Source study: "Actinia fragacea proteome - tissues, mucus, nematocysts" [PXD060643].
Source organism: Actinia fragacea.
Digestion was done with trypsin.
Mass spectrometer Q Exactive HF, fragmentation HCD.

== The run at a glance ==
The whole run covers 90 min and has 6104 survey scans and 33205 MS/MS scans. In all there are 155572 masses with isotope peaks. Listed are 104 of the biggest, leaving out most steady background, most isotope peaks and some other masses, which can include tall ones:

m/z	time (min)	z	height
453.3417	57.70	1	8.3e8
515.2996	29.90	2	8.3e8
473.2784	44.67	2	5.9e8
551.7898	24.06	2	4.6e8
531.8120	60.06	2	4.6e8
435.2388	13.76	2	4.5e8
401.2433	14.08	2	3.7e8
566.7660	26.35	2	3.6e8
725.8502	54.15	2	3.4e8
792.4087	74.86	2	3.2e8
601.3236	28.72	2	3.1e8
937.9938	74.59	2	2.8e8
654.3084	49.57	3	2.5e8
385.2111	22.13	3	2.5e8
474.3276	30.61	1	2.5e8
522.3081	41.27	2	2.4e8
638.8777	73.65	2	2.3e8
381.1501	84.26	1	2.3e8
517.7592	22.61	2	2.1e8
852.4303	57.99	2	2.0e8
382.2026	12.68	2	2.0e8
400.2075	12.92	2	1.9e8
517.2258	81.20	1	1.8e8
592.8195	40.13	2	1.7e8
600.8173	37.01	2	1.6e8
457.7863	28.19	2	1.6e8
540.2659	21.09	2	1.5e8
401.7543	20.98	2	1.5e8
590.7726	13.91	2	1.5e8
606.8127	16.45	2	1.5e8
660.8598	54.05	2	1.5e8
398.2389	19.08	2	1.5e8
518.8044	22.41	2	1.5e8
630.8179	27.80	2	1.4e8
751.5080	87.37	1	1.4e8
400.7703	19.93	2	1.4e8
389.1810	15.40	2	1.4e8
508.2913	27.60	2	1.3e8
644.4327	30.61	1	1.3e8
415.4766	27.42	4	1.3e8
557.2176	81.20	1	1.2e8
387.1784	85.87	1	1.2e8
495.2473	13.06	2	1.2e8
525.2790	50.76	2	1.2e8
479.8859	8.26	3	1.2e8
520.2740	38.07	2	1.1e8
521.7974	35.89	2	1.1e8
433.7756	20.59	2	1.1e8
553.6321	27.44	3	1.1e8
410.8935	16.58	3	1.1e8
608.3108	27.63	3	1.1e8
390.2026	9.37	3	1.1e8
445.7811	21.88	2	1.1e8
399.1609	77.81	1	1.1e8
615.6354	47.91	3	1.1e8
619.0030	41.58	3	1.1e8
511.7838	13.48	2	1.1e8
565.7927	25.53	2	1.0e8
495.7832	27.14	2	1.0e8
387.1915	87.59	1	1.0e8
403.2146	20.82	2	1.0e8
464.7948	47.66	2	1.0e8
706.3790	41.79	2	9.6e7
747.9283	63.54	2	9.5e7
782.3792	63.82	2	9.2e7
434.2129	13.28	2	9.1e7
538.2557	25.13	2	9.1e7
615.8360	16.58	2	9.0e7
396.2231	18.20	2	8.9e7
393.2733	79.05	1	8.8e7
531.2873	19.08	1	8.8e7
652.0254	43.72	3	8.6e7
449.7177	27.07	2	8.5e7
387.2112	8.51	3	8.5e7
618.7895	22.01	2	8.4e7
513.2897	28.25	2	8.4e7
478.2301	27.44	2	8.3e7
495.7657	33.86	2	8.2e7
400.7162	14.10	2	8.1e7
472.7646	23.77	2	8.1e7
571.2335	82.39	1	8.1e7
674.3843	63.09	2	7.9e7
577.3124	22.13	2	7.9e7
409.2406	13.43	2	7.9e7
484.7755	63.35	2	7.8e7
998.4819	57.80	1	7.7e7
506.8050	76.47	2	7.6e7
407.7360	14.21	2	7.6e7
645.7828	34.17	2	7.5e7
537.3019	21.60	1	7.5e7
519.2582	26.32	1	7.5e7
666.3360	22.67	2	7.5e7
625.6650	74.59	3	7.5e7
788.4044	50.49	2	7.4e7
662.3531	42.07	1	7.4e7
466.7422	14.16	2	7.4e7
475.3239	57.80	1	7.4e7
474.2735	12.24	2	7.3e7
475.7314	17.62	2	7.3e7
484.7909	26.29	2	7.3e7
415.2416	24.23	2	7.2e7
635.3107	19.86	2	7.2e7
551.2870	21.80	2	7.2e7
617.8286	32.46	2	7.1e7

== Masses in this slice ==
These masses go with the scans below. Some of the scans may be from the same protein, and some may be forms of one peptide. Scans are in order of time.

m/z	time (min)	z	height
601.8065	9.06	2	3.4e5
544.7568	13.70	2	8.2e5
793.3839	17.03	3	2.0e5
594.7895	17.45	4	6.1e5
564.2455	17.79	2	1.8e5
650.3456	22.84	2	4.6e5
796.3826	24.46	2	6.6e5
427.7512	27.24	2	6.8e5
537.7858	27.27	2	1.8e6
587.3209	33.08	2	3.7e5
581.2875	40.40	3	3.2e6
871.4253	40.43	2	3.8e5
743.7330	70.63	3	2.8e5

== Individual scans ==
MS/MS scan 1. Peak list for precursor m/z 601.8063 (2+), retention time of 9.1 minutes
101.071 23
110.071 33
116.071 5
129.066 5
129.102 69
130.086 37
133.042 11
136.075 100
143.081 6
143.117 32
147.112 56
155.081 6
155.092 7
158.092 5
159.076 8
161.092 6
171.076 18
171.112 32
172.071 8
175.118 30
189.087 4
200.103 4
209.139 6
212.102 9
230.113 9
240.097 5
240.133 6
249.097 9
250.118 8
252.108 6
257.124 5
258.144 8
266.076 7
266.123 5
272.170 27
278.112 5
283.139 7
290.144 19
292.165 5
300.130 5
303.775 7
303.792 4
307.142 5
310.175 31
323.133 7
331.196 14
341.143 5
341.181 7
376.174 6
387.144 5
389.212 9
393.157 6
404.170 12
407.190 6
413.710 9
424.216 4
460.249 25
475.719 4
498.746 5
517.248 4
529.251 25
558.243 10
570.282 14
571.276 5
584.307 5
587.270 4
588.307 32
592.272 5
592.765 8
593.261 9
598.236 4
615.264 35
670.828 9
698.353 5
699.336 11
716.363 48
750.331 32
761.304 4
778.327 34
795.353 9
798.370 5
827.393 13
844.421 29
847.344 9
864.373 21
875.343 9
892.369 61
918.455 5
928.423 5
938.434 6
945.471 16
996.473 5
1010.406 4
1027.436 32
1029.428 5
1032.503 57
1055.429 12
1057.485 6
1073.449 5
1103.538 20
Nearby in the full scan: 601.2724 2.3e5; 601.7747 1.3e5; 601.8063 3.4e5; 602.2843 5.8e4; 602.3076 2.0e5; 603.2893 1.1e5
Suggested sequence: VASTQQQAVDR
Probability correct: 99%
Other candidates: none found
Source protein: F-actin-uncapping protein LRRC16A-like isoform X1 (LOC116297813, A0A6P8I388, Actinia tenebrosa)
Peak labels: 175.118 [y1], 290.144 [y2], 389.212 [y3], 460.249 [y4], 588.307 [y5], 716.363 [y6], 844.421 [y7], 945.471 [y8], 1032.503 [y9], 1103.538 [y10], 171.112 [b2], 258.144 [b3], 158.092 [y1-NH3], 571.276 [y5-NH3], 698.353 [y6-H2O], 699.336 [y6-NH3], 827.393 [y7-NH3], 413.710 [y7-H2O^2+], 240.133 [b3-H2O], 341.181 [b4-H2O], 143.117 [a2], 101.071 [Imm-Q]

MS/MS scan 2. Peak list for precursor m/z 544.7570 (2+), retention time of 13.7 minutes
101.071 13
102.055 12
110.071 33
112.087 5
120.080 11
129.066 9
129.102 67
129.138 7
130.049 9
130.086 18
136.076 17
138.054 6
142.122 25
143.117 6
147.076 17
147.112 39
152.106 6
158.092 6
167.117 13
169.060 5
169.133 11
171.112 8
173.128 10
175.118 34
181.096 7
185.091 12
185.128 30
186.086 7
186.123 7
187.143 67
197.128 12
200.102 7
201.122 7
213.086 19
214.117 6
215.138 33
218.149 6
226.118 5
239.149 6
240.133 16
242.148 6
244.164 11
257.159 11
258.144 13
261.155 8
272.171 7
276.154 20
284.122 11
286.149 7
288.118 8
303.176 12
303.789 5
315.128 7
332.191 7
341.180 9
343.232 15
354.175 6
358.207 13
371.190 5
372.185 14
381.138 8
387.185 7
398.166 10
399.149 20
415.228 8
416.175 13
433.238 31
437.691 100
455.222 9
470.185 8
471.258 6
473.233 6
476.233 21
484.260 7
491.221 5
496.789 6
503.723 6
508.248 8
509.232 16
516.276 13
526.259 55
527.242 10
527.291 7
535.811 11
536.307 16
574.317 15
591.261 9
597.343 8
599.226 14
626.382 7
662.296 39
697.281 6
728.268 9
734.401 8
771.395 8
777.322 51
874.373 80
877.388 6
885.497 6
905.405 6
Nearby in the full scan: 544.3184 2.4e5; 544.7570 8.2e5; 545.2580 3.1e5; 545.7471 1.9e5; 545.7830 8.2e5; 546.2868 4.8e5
Suggested sequence: ITPDADAEEK
Probability correct: 99%
Other candidates: none found
Source protein: Caprin-1-like (LOC116302796, A0A6P8IND7, Actinia tenebrosa)
Peak labels: 147.112 [y1], 276.154 [y2], 476.233 [y4], 591.261 [y5], 662.296 [y6], 777.322 [y7], 874.373 [y8], 437.691 [y8^2+], 215.138 [b2], 129.102 [y1-H2O], 130.086 [y1-NH3], 258.144 [y2-H2O], 387.185 [y3-H2O], 197.128 [b2-H2O], 187.143 [a2], 284.122 [internal-PDA], 399.149 [internal-PDAD], 470.185 [internal-PDADA], 599.226 [internal-PDADAE], 102.055 [Imm-E]

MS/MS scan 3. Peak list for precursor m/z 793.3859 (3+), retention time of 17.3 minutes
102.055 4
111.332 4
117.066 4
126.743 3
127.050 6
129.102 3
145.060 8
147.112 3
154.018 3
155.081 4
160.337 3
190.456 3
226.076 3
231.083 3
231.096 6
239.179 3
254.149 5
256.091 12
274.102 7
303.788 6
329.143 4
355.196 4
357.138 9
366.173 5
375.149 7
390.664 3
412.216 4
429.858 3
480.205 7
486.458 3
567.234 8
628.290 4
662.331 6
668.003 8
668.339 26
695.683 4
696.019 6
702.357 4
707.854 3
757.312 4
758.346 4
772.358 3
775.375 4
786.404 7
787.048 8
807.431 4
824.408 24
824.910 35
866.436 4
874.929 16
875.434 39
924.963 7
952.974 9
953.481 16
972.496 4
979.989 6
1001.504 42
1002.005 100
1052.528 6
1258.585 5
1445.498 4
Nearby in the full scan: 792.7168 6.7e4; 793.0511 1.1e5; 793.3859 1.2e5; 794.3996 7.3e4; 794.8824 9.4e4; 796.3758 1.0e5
Suggested sequence: GSETPGVTPHRPGSETPGATPSTR as its M+2 isotope
Probability correct: 90%
Other candidates: none found
Source protein: Splicing factor 3B subunit 1 (LOC116293217, A0A6P8HJB8, Actinia tenebrosa)
Peak labels: 786.404 [y8], 824.408 [y16^2+], 874.929 [y17^2+], 952.974 [y19^2+], 1001.504 [y20^2+], 145.060 [b2], 274.102 [b3], 375.149 [b4], 628.290 [b7], 127.050 [b2-H2O], 256.091 [b3-H2O], 357.138 [b4-H2O], 117.066 [a2], 787.048 [precursor-NH3^3+], 254.149 [internal-PGV], 355.196 [internal-TPGV], 102.055 [Imm-E], 824.910 [y16^2+ isotope], 875.434 [y17^2+ isotope], 953.481 [y19^2+ isotope], 1002.005 [y20^2+ isotope]

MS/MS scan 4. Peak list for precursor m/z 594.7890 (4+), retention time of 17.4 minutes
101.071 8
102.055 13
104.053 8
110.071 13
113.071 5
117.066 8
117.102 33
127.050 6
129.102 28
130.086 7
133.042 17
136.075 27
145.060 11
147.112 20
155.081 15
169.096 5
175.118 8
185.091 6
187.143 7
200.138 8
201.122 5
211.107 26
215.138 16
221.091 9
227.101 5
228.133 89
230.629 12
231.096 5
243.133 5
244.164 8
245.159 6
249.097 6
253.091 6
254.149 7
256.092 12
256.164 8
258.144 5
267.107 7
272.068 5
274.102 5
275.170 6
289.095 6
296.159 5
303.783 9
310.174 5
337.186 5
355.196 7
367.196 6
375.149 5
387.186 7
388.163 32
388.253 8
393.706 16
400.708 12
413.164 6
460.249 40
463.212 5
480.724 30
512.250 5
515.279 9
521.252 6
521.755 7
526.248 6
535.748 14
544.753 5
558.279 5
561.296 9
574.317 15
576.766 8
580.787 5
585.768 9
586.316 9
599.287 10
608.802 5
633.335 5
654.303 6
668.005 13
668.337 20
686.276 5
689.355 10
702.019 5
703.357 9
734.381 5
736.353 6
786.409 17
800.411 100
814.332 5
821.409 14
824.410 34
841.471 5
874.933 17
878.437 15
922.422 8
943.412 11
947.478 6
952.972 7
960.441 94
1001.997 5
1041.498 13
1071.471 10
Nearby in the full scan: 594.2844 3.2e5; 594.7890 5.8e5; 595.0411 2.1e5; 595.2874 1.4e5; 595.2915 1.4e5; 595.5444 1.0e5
Suggested sequence: GSETPGVTPHRPGSETPGATPSTR
Probability correct: 90%
Other candidates: none found
Source protein: Splicing factor 3B subunit 1 (LOC116293217, A0A6P8HJB8, Actinia tenebrosa)
Peak labels: 175.118 [y1], 460.249 [y4], 230.629 [y4^2+], 561.296 [y5], 689.355 [y7], 786.409 [y8], 393.706 [y8^2+], 824.410 [y16^2+], 874.933 [y17^2+], 952.972 [y19^2+], 668.005 [y20^3+], 145.060 [b2], 274.102 [b3], 375.149 [b4], 608.802 [b12^2+], 127.050 [b2-H2O], 256.092 [b3-H2O], 736.353 [b15-H2O^2+], 117.066 [a2], 254.149 [internal-PGV], 258.144 [internal-GVT], 355.196 [internal-TPGV], 387.186 [internal-TPST], 102.055 [Imm-E], 110.071 [Imm-H], 668.337 [y20^3+ isotope]

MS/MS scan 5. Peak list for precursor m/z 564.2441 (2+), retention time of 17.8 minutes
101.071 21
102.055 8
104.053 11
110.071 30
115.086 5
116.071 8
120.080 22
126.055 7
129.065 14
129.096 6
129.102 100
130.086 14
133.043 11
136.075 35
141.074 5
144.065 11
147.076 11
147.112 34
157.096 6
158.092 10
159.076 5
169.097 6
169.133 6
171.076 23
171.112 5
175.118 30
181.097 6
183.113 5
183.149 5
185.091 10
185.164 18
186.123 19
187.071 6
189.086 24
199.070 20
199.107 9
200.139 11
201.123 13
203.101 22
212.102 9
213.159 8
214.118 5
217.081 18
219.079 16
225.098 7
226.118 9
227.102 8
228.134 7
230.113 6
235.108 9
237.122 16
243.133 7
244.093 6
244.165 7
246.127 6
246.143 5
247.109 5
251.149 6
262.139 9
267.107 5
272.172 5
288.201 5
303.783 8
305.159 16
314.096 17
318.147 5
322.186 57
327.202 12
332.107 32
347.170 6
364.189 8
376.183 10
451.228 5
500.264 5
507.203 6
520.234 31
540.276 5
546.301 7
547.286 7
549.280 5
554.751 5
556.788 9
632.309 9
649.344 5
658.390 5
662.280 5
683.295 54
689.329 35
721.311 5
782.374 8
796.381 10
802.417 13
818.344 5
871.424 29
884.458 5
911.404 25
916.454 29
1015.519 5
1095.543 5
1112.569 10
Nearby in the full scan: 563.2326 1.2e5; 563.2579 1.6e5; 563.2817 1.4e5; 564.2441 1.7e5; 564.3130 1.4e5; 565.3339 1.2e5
Suggested sequence: DTDIYGSGGDK
Probability correct: 99%
Other candidates: none found
Source protein: Splicing factor 3B subunit 1 (LOC116293217, A0A6P8HJB8, Actinia tenebrosa)
Peak labels: 147.112 [y1], 262.139 [y2], 376.183 [y4], 520.234 [y6], 683.295 [y7], 796.381 [y8], 911.404 [y9], 217.081 [b2], 332.107 [b3], 129.102 [y1-H2O], 130.086 [y1-NH3], 199.070 [b2-H2O], 314.096 [b3-H2O], 189.086 [a2], 136.075 [Imm-Y]

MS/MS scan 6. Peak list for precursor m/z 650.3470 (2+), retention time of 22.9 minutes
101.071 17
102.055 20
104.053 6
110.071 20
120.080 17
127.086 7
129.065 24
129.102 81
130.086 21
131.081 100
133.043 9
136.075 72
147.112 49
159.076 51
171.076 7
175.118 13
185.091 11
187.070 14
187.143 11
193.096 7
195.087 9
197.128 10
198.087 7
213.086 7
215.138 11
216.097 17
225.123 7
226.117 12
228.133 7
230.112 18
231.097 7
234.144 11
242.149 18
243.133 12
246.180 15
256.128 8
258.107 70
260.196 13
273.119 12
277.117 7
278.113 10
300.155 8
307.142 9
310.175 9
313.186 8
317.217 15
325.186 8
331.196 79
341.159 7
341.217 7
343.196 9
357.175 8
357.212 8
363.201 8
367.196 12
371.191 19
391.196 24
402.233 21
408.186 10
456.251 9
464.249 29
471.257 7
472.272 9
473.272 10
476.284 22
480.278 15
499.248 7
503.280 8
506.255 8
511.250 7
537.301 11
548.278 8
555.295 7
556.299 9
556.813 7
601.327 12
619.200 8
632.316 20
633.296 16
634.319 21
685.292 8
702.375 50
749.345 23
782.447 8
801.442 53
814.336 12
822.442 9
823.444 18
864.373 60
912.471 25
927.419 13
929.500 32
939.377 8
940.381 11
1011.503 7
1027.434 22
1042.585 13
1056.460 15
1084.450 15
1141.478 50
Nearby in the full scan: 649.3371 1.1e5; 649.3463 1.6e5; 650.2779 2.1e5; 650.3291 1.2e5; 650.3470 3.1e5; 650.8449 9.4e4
Suggested sequence: AGELQVTQAAPSK
Probability correct: 99%
Other candidates: none found
Source protein: Splicing factor 3B subunit 1 (LOC116293217, A0A6P8HJB8, Actinia tenebrosa)
Peak labels: 147.112 [y1], 234.144 [y2], 331.196 [y3], 402.233 [y4], 473.272 [y5], 601.327 [y6], 702.375 [y7], 801.442 [y8], 929.500 [y9], 1042.585 [y10], 129.065 [b2], 258.107 [b3], 371.191 [b4], 499.248 [b5], 129.102 [y1-H2O], 130.086 [y1-NH3], 313.186 [y3-H2O], 912.471 [y9-NH3], 101.071 [a2], 230.112 [a3], 343.196 [a4], 471.257 [a5], 256.128 [internal-APS], 300.155 [internal-GEL], 341.217 [internal-LQV], 102.055 [Imm-E]

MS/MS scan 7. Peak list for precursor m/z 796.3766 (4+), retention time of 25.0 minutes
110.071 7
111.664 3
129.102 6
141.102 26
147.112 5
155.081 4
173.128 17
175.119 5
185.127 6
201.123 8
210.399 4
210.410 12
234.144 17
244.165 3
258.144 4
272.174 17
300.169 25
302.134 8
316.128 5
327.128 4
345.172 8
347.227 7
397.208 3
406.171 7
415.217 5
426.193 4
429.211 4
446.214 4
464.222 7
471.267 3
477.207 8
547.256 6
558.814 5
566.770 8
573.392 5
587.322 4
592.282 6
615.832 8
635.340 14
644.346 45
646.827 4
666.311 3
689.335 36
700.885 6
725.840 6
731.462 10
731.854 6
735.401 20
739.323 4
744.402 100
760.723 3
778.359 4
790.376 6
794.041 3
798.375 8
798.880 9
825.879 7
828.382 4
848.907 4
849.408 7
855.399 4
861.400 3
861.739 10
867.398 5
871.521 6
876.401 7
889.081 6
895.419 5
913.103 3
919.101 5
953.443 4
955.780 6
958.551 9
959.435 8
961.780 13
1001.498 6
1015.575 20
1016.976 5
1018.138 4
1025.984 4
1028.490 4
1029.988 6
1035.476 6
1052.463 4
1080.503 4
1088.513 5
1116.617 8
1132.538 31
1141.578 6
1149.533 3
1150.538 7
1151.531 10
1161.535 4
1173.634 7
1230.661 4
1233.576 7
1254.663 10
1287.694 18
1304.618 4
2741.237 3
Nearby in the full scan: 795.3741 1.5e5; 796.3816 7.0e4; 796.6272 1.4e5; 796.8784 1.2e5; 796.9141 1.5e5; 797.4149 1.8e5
Suggested sequence: IWEATPSHTTPGHATPGHATPGSTTPGMASAR
Probability correct: 98%
Other candidates: none found
Source protein: Splicing factor 3B subunit 1 (LOC116293217, A0A6P8HJB8, Actinia tenebrosa)
Peak labels: 175.119 [y1], 592.282 [y6], 689.335 [y7], 345.172 [y7^2+], 790.376 [y8], 446.214 [y9^2+], 1035.476 [y11], 1132.538 [y12], 566.770 [y12^2+], 1233.576 [y13], 1304.618 [y14], 798.375 [y17^2+], 848.907 [y18^2+], 1029.988 [y22^2+], 1080.503 [y23^2+], 861.400 [y27^3+], 961.780 [y30^3+], 300.169 [b2], 429.211 [b3], 1025.984 [b20^2+], 1016.976 [b20-H2O^2+], 272.174 [a2], 302.134 [internal-EAT], 464.222 [internal-PGHAT], 110.071 [Imm-H], 798.880 [y17^2+ isotope], 849.408 [y18^2+ isotope], 861.739 [y27^3+ isotope]

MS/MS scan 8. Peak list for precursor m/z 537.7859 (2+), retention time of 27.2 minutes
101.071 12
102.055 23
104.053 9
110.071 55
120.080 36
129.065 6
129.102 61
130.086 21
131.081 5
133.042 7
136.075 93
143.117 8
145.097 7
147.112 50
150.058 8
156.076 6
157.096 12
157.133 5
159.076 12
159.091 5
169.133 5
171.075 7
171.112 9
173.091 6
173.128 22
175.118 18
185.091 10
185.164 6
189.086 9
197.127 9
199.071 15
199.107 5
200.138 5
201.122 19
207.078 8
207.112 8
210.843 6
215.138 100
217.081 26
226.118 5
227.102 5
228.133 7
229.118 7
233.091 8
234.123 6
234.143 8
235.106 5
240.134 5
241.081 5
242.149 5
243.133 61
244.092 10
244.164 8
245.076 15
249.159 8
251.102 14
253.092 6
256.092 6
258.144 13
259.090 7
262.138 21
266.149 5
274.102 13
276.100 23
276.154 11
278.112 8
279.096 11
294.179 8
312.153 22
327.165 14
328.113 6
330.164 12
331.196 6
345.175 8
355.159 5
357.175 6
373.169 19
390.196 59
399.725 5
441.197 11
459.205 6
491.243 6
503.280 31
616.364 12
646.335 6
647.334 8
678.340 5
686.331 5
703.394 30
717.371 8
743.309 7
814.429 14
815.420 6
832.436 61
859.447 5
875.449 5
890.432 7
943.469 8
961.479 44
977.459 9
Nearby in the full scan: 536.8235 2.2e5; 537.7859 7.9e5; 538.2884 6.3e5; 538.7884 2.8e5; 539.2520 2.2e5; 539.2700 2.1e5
Suggested sequence: IEESLINEK
Probability correct: 99%
Other candidates: none found
Source protein: Methyltransferase-like protein 27 (LOC116301139, A0A6P8IHB2, Actinia tenebrosa)
Peak labels: 147.112 [y1], 276.154 [y2], 390.196 [y3], 503.280 [y4], 616.364 [y5], 703.394 [y6], 832.436 [y7], 961.479 [y8], 243.133 [b2], 459.205 [b4], 129.102 [y1-H2O], 130.086 [y1-NH3], 258.144 [y2-H2O], 373.169 [y3-NH3], 814.429 [y7-H2O], 943.469 [y8-H2O], 441.197 [b4-H2O], 215.138 [a2], 312.153 [internal-ESL-H2O], 330.164 [internal-ESL], 357.175 [internal-INE], 102.055 [Imm-E]

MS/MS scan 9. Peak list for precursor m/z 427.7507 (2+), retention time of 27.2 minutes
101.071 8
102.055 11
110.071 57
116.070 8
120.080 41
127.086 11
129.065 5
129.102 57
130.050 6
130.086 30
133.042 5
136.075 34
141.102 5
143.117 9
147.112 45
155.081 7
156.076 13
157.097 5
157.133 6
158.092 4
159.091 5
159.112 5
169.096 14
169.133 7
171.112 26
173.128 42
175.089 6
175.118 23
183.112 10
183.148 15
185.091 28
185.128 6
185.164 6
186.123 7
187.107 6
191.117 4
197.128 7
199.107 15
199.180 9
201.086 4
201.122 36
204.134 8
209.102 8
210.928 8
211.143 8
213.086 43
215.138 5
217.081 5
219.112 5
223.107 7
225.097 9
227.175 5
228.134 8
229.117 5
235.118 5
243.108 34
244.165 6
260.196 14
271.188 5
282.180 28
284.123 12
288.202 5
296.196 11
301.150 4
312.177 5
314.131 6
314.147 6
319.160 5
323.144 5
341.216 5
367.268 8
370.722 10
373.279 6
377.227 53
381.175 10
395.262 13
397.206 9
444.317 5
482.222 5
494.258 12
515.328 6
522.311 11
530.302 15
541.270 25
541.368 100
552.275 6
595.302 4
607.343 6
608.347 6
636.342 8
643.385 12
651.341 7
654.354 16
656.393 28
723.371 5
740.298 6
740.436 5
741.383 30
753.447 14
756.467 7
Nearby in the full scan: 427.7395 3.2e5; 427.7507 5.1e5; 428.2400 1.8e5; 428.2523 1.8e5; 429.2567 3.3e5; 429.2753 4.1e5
Suggested sequence: TPDPALLK
Probability correct: 99%
Other candidates: none found
Source protein: Splicing factor 3B subunit 1 (LOC116293217, A0A6P8HJB8, Actinia tenebrosa)
Peak labels: 147.112 [y1], 260.196 [y2], 373.279 [y3], 444.317 [y4], 541.368 [y5], 271.188 [y5^2+], 656.393 [y6], 753.447 [y7], 377.227 [y7^2+], 199.107 [b2], 314.131 [b3], 482.222 [b5], 595.302 [b6], 129.102 [y1-H2O], 130.086 [y1-NH3], 171.112 [a2], 282.180 [internal-PAL], 284.123 [internal-DPA], 381.175 [internal-PDPA], 395.262 [internal-PALL], 397.206 [internal-DPAL], 494.258 [internal-PDPAL], 607.343 [internal-PDPALL]

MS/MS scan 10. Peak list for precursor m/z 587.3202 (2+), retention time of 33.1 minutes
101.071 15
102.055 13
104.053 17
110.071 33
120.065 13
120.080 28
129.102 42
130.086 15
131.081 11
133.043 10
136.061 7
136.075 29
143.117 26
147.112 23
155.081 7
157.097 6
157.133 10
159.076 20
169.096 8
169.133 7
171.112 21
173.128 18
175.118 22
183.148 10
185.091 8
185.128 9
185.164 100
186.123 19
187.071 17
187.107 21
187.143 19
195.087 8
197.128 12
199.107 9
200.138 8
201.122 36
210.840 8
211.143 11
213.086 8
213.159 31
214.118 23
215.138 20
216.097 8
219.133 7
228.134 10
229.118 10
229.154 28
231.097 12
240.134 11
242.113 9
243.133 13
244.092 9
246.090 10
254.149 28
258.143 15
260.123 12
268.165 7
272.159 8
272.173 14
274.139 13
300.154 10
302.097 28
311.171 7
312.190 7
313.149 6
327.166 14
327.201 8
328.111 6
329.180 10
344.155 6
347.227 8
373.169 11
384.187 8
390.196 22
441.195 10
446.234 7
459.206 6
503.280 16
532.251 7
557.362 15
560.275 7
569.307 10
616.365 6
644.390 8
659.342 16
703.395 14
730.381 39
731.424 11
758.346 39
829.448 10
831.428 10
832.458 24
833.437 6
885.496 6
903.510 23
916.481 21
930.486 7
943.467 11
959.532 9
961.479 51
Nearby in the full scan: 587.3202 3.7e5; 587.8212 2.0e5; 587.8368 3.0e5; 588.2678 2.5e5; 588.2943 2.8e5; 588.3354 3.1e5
Against scan 8, the neutral mass is about 99.07 Da heavier. Recurring here: that scan's y1, y3, y4, y5, y6 and y8.
Suggested sequence: VIEESLINEK
Probability correct: 99%
Other candidates: none found
Source protein: Methyltransferase-like protein 27 (LOC116301139, A0A6P8IHB2, Actinia tenebrosa)
Peak labels: 147.112 [y1], 390.196 [y3], 503.280 [y4], 616.365 [y5], 703.395 [y6], 961.479 [y8], 213.159 [b2], 129.102 [y1-H2O], 130.086 [y1-NH3], 258.143 [y2-H2O], 373.169 [y3-NH3], 943.467 [y8-H2O], 185.164 [a2], 459.206 [internal-IEES], 102.055 [Imm-E]

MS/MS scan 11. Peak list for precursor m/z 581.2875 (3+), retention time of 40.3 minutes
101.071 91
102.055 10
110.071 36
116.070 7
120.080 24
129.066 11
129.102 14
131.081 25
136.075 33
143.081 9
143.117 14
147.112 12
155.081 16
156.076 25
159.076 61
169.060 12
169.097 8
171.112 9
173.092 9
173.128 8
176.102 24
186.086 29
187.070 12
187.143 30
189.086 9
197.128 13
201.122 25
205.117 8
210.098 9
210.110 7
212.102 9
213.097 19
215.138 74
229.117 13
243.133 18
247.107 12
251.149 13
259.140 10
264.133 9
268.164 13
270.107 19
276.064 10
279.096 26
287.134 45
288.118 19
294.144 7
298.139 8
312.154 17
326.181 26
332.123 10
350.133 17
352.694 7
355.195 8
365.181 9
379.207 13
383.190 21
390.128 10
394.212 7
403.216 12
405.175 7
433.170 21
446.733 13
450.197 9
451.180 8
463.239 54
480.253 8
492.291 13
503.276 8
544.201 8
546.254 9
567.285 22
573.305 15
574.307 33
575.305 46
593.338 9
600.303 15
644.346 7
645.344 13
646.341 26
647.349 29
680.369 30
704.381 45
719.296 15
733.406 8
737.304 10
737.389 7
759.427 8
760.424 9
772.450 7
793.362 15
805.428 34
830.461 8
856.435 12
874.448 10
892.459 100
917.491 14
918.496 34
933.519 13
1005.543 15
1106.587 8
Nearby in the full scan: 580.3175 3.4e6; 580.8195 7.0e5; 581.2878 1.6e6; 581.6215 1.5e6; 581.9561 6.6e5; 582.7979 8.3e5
Suggested sequence: TGQYDATISTGAIHIGH
Probability correct: 99%
Other candidates: none found
Source protein: Methyltransferase-like protein 27 (LOC116301139, A0A6P8IHB2, Actinia tenebrosa)
Peak labels: 156.076 [y1], 213.097 [y2], 326.181 [y3], 463.239 [y4], 704.381 [y7], 352.694 [y7^2+], 805.428 [y8], 403.216 [y8^2+], 892.459 [y9], 446.733 [y9^2+], 1005.543 [y10], 503.276 [y10^2+], 1106.587 [y11], 159.076 [b2], 287.134 [b3], 450.197 [b4], 737.304 [b7], 394.212 [y8-H2O^2+], 874.448 [y9-H2O], 270.107 [b3-NH3], 433.170 [b4-NH3], 719.296 [b7-H2O], 131.081 [a2], 259.140 [a3], 288.118 [internal-DAT], 350.133 [internal-YDA], 379.207 [internal-GAIH], 451.180 [internal-YDAT], 101.071 [Imm-Q], 110.071 [Imm-H], 136.075 [Imm-Y]

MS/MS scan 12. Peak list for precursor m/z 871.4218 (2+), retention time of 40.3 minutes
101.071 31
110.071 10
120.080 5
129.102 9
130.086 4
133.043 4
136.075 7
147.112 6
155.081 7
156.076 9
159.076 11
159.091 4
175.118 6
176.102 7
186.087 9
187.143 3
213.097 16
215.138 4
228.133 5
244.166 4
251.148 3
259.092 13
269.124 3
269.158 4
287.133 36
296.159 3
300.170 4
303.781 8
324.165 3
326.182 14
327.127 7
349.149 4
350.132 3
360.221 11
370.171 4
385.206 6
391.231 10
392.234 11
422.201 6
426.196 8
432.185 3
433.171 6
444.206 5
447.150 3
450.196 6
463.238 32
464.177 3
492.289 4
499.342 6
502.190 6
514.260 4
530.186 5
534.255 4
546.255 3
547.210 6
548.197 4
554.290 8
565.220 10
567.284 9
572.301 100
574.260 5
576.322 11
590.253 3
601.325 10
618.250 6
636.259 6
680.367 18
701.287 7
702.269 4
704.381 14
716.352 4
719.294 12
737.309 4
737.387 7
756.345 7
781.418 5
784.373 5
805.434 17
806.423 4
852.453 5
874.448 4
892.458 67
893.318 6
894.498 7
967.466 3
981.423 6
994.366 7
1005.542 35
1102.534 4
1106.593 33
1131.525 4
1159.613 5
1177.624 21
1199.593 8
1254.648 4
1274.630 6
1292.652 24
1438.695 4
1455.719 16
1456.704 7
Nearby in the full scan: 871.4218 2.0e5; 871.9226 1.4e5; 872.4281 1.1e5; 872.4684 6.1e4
The same neutral mass as scan 11, at another charge and at about the same time. Recurring here: that scan's y2, y3, y4, y7, y8, y9, y10 and y11.
Suggested sequence: TGQYDATISTGAIHIGH
Probability correct: 99%
Other candidates: none found
Source protein: Methyltransferase-like protein 27 (LOC116301139, A0A6P8IHB2, Actinia tenebrosa)
Peak labels: 156.076 [y1], 213.097 [y2], 326.182 [y3], 463.238 [y4], 576.322 [y5], 704.381 [y7], 805.434 [y8], 892.458 [y9], 1005.542 [y10], 1106.593 [y11], 1177.624 [y12], 1292.652 [y13], 1455.719 [y14], 159.076 [b2], 287.133 [b3], 450.196 [b4], 565.220 [b5], 636.259 [b6], 737.309 [b7], 874.448 [y9-H2O], 1159.613 [y12-H2O], 269.124 [b3-H2O], 432.185 [b4-H2O], 433.171 [b4-NH3], 547.210 [b5-H2O], 548.197 [b5-NH3], 618.250 [b6-H2O], 719.294 [b7-H2O], 422.201 [a4], 186.087 [internal-GQ], 187.143 [internal-TI-CO], 215.138 [internal-TI], 251.148 [internal-IH], 349.149 [internal-GQY], 350.132 [internal-YDA], 464.177 [internal-GQYD], 101.071 [Imm-Q], 110.071 [Imm-H], 136.075 [Imm-Y]

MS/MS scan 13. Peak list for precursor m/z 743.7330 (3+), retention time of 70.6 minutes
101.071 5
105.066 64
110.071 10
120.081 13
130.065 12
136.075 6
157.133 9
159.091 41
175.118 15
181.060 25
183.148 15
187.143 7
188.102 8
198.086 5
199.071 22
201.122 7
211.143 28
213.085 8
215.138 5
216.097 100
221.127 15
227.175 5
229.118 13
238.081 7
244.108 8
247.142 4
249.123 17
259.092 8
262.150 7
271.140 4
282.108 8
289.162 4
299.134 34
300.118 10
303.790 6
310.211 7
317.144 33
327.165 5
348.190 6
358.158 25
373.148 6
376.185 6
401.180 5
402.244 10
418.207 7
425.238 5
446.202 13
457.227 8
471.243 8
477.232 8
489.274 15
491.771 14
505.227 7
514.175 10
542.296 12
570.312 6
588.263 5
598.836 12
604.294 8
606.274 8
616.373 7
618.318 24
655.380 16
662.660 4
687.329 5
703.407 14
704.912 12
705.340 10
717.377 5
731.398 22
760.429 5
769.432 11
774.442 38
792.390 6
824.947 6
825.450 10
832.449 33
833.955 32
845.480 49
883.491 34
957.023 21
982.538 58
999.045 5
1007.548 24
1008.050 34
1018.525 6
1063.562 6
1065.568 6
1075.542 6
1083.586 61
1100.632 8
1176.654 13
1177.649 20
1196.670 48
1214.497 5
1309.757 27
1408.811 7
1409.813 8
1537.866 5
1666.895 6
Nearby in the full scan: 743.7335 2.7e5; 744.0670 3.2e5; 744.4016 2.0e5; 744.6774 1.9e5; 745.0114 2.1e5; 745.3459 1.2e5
Suggested sequence: SQTFVEEVILTHAASTIINR
Probability correct: 99%
Other candidates: none found
Source protein: F-actin-uncapping protein LRRC16A-like isoform X1 (LOC116297813, A0A6P8I388, Actinia tenebrosa)
Peak labels: 175.118 [y1], 289.162 [y2], 402.244 [y3], 616.373 [y5], 703.407 [y6], 774.442 [y7], 845.480 [y8], 982.538 [y9], 491.771 [y9^2+], 1083.586 [y10], 542.296 [y10^2+], 1196.670 [y11], 598.836 [y11^2+], 1309.757 [y12], 655.380 [y12^2+], 1408.811 [y13], 704.912 [y13^2+], 1537.866 [y14], 769.432 [y14^2+], 1666.895 [y15], 833.955 [y15^2+], 883.491 [y16^2+], 957.023 [y17^2+], 1007.548 [y18^2+], 216.097 [b2], 317.144 [b3], 1065.568 [y10-H2O], 760.429 [y14-H2O^2+], 824.947 [y15-H2O^2+], 825.450 [y15-NH3^2+], 198.086 [b2-H2O], 199.071 [b2-NH3], 299.134 [b3-H2O], 300.118 [b3-NH3], 446.202 [b4-H2O], 188.102 [a2], 187.143 [internal-LT-CO], 201.122 [internal-VE-CO], 215.138 [internal-LT], 221.127 [internal-TF-CO], 227.175 [internal-IL], 229.118 [internal-VE], 247.142 [internal-FV], 249.123 [internal-TF], 259.092 [internal-EE], 348.190 [internal-TFV], 358.158 [internal-VEE], 376.185 [internal-FVE], 457.227 [internal-VEEV], 471.243 [internal-EEVI], 477.232 [internal-TFVE], 505.227 [internal-FVEE], 101.071 [Imm-Q], 110.071 [Imm-H], 120.081 [Imm-F], 1008.050 [y18^2+ isotope], 1409.813 [y13 isotope]

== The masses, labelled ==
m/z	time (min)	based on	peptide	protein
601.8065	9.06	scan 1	VASTQQQAVDR	F-actin-uncapping protein LRRC16A-like isoform X1 (A0A6P8I388)
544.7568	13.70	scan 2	ITPDADAEEK	Caprin-1-like (A0A6P8IND7)
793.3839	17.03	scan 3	GSETPGVTPHRPGSETPGATPSTR as its M+2 isotope	Splicing factor 3B subunit 1 (A0A6P8HJB8)
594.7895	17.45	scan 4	GSETPGVTPHRPGSETPGATPSTR	Splicing factor 3B subunit 1 (A0A6P8HJB8)
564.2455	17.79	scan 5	DTDIYGSGGDK	Splicing factor 3B subunit 1 (A0A6P8HJB8)
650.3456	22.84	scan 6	AGELQVTQAAPSK	Splicing factor 3B subunit 1 (A0A6P8HJB8)
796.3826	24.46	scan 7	IWEATPSHTTPGHATPGHATPGSTTPGMASAR	Splicing factor 3B subunit 1 (A0A6P8HJB8)
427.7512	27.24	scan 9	TPDPALLK	Splicing factor 3B subunit 1 (A0A6P8HJB8)
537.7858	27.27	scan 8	IEESLINEK	Methyltransferase-like protein 27 (A0A6P8IHB2)
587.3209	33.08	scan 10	VIEESLINEK	Methyltransferase-like protein 27 (A0A6P8IHB2)
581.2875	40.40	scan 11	TGQYDATISTGAIHIGH	Methyltransferase-like protein 27 (A0A6P8IHB2)
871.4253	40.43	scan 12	TGQYDATISTGAIHIGH	Methyltransferase-like protein 27 (A0A6P8IHB2)
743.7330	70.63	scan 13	SQTFVEEVILTHAASTIINR	F-actin-uncapping protein LRRC16A-like isoform X1 (A0A6P8I388)

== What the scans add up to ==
- Scans 1 and 13: 2 peptides of F-actin-uncapping protein LRRC16A-like isoform X1 (LOC116297813, A0A6P8I388, Actinia tenebrosa). These scans cover residues 699-709 and 820-839 of its 1673 residues.
- Scans 3, 4, 5, 6, 7 and 9: 5 peptides of Splicing factor 3B subunit 1 (LOC116293217, A0A6P8HJB8, Actinia tenebrosa). These scans cover residues 46-56, 148-155, 186-198 and 245-300 of its 1318 residues.
- Scans 8, 10, 11 and 12: 3 peptides of Methyltransferase-like protein 27 (LOC116301139, A0A6P8IHB2, Actinia tenebrosa). These scans cover residues 128-144 and 166-175 of its 224 residues.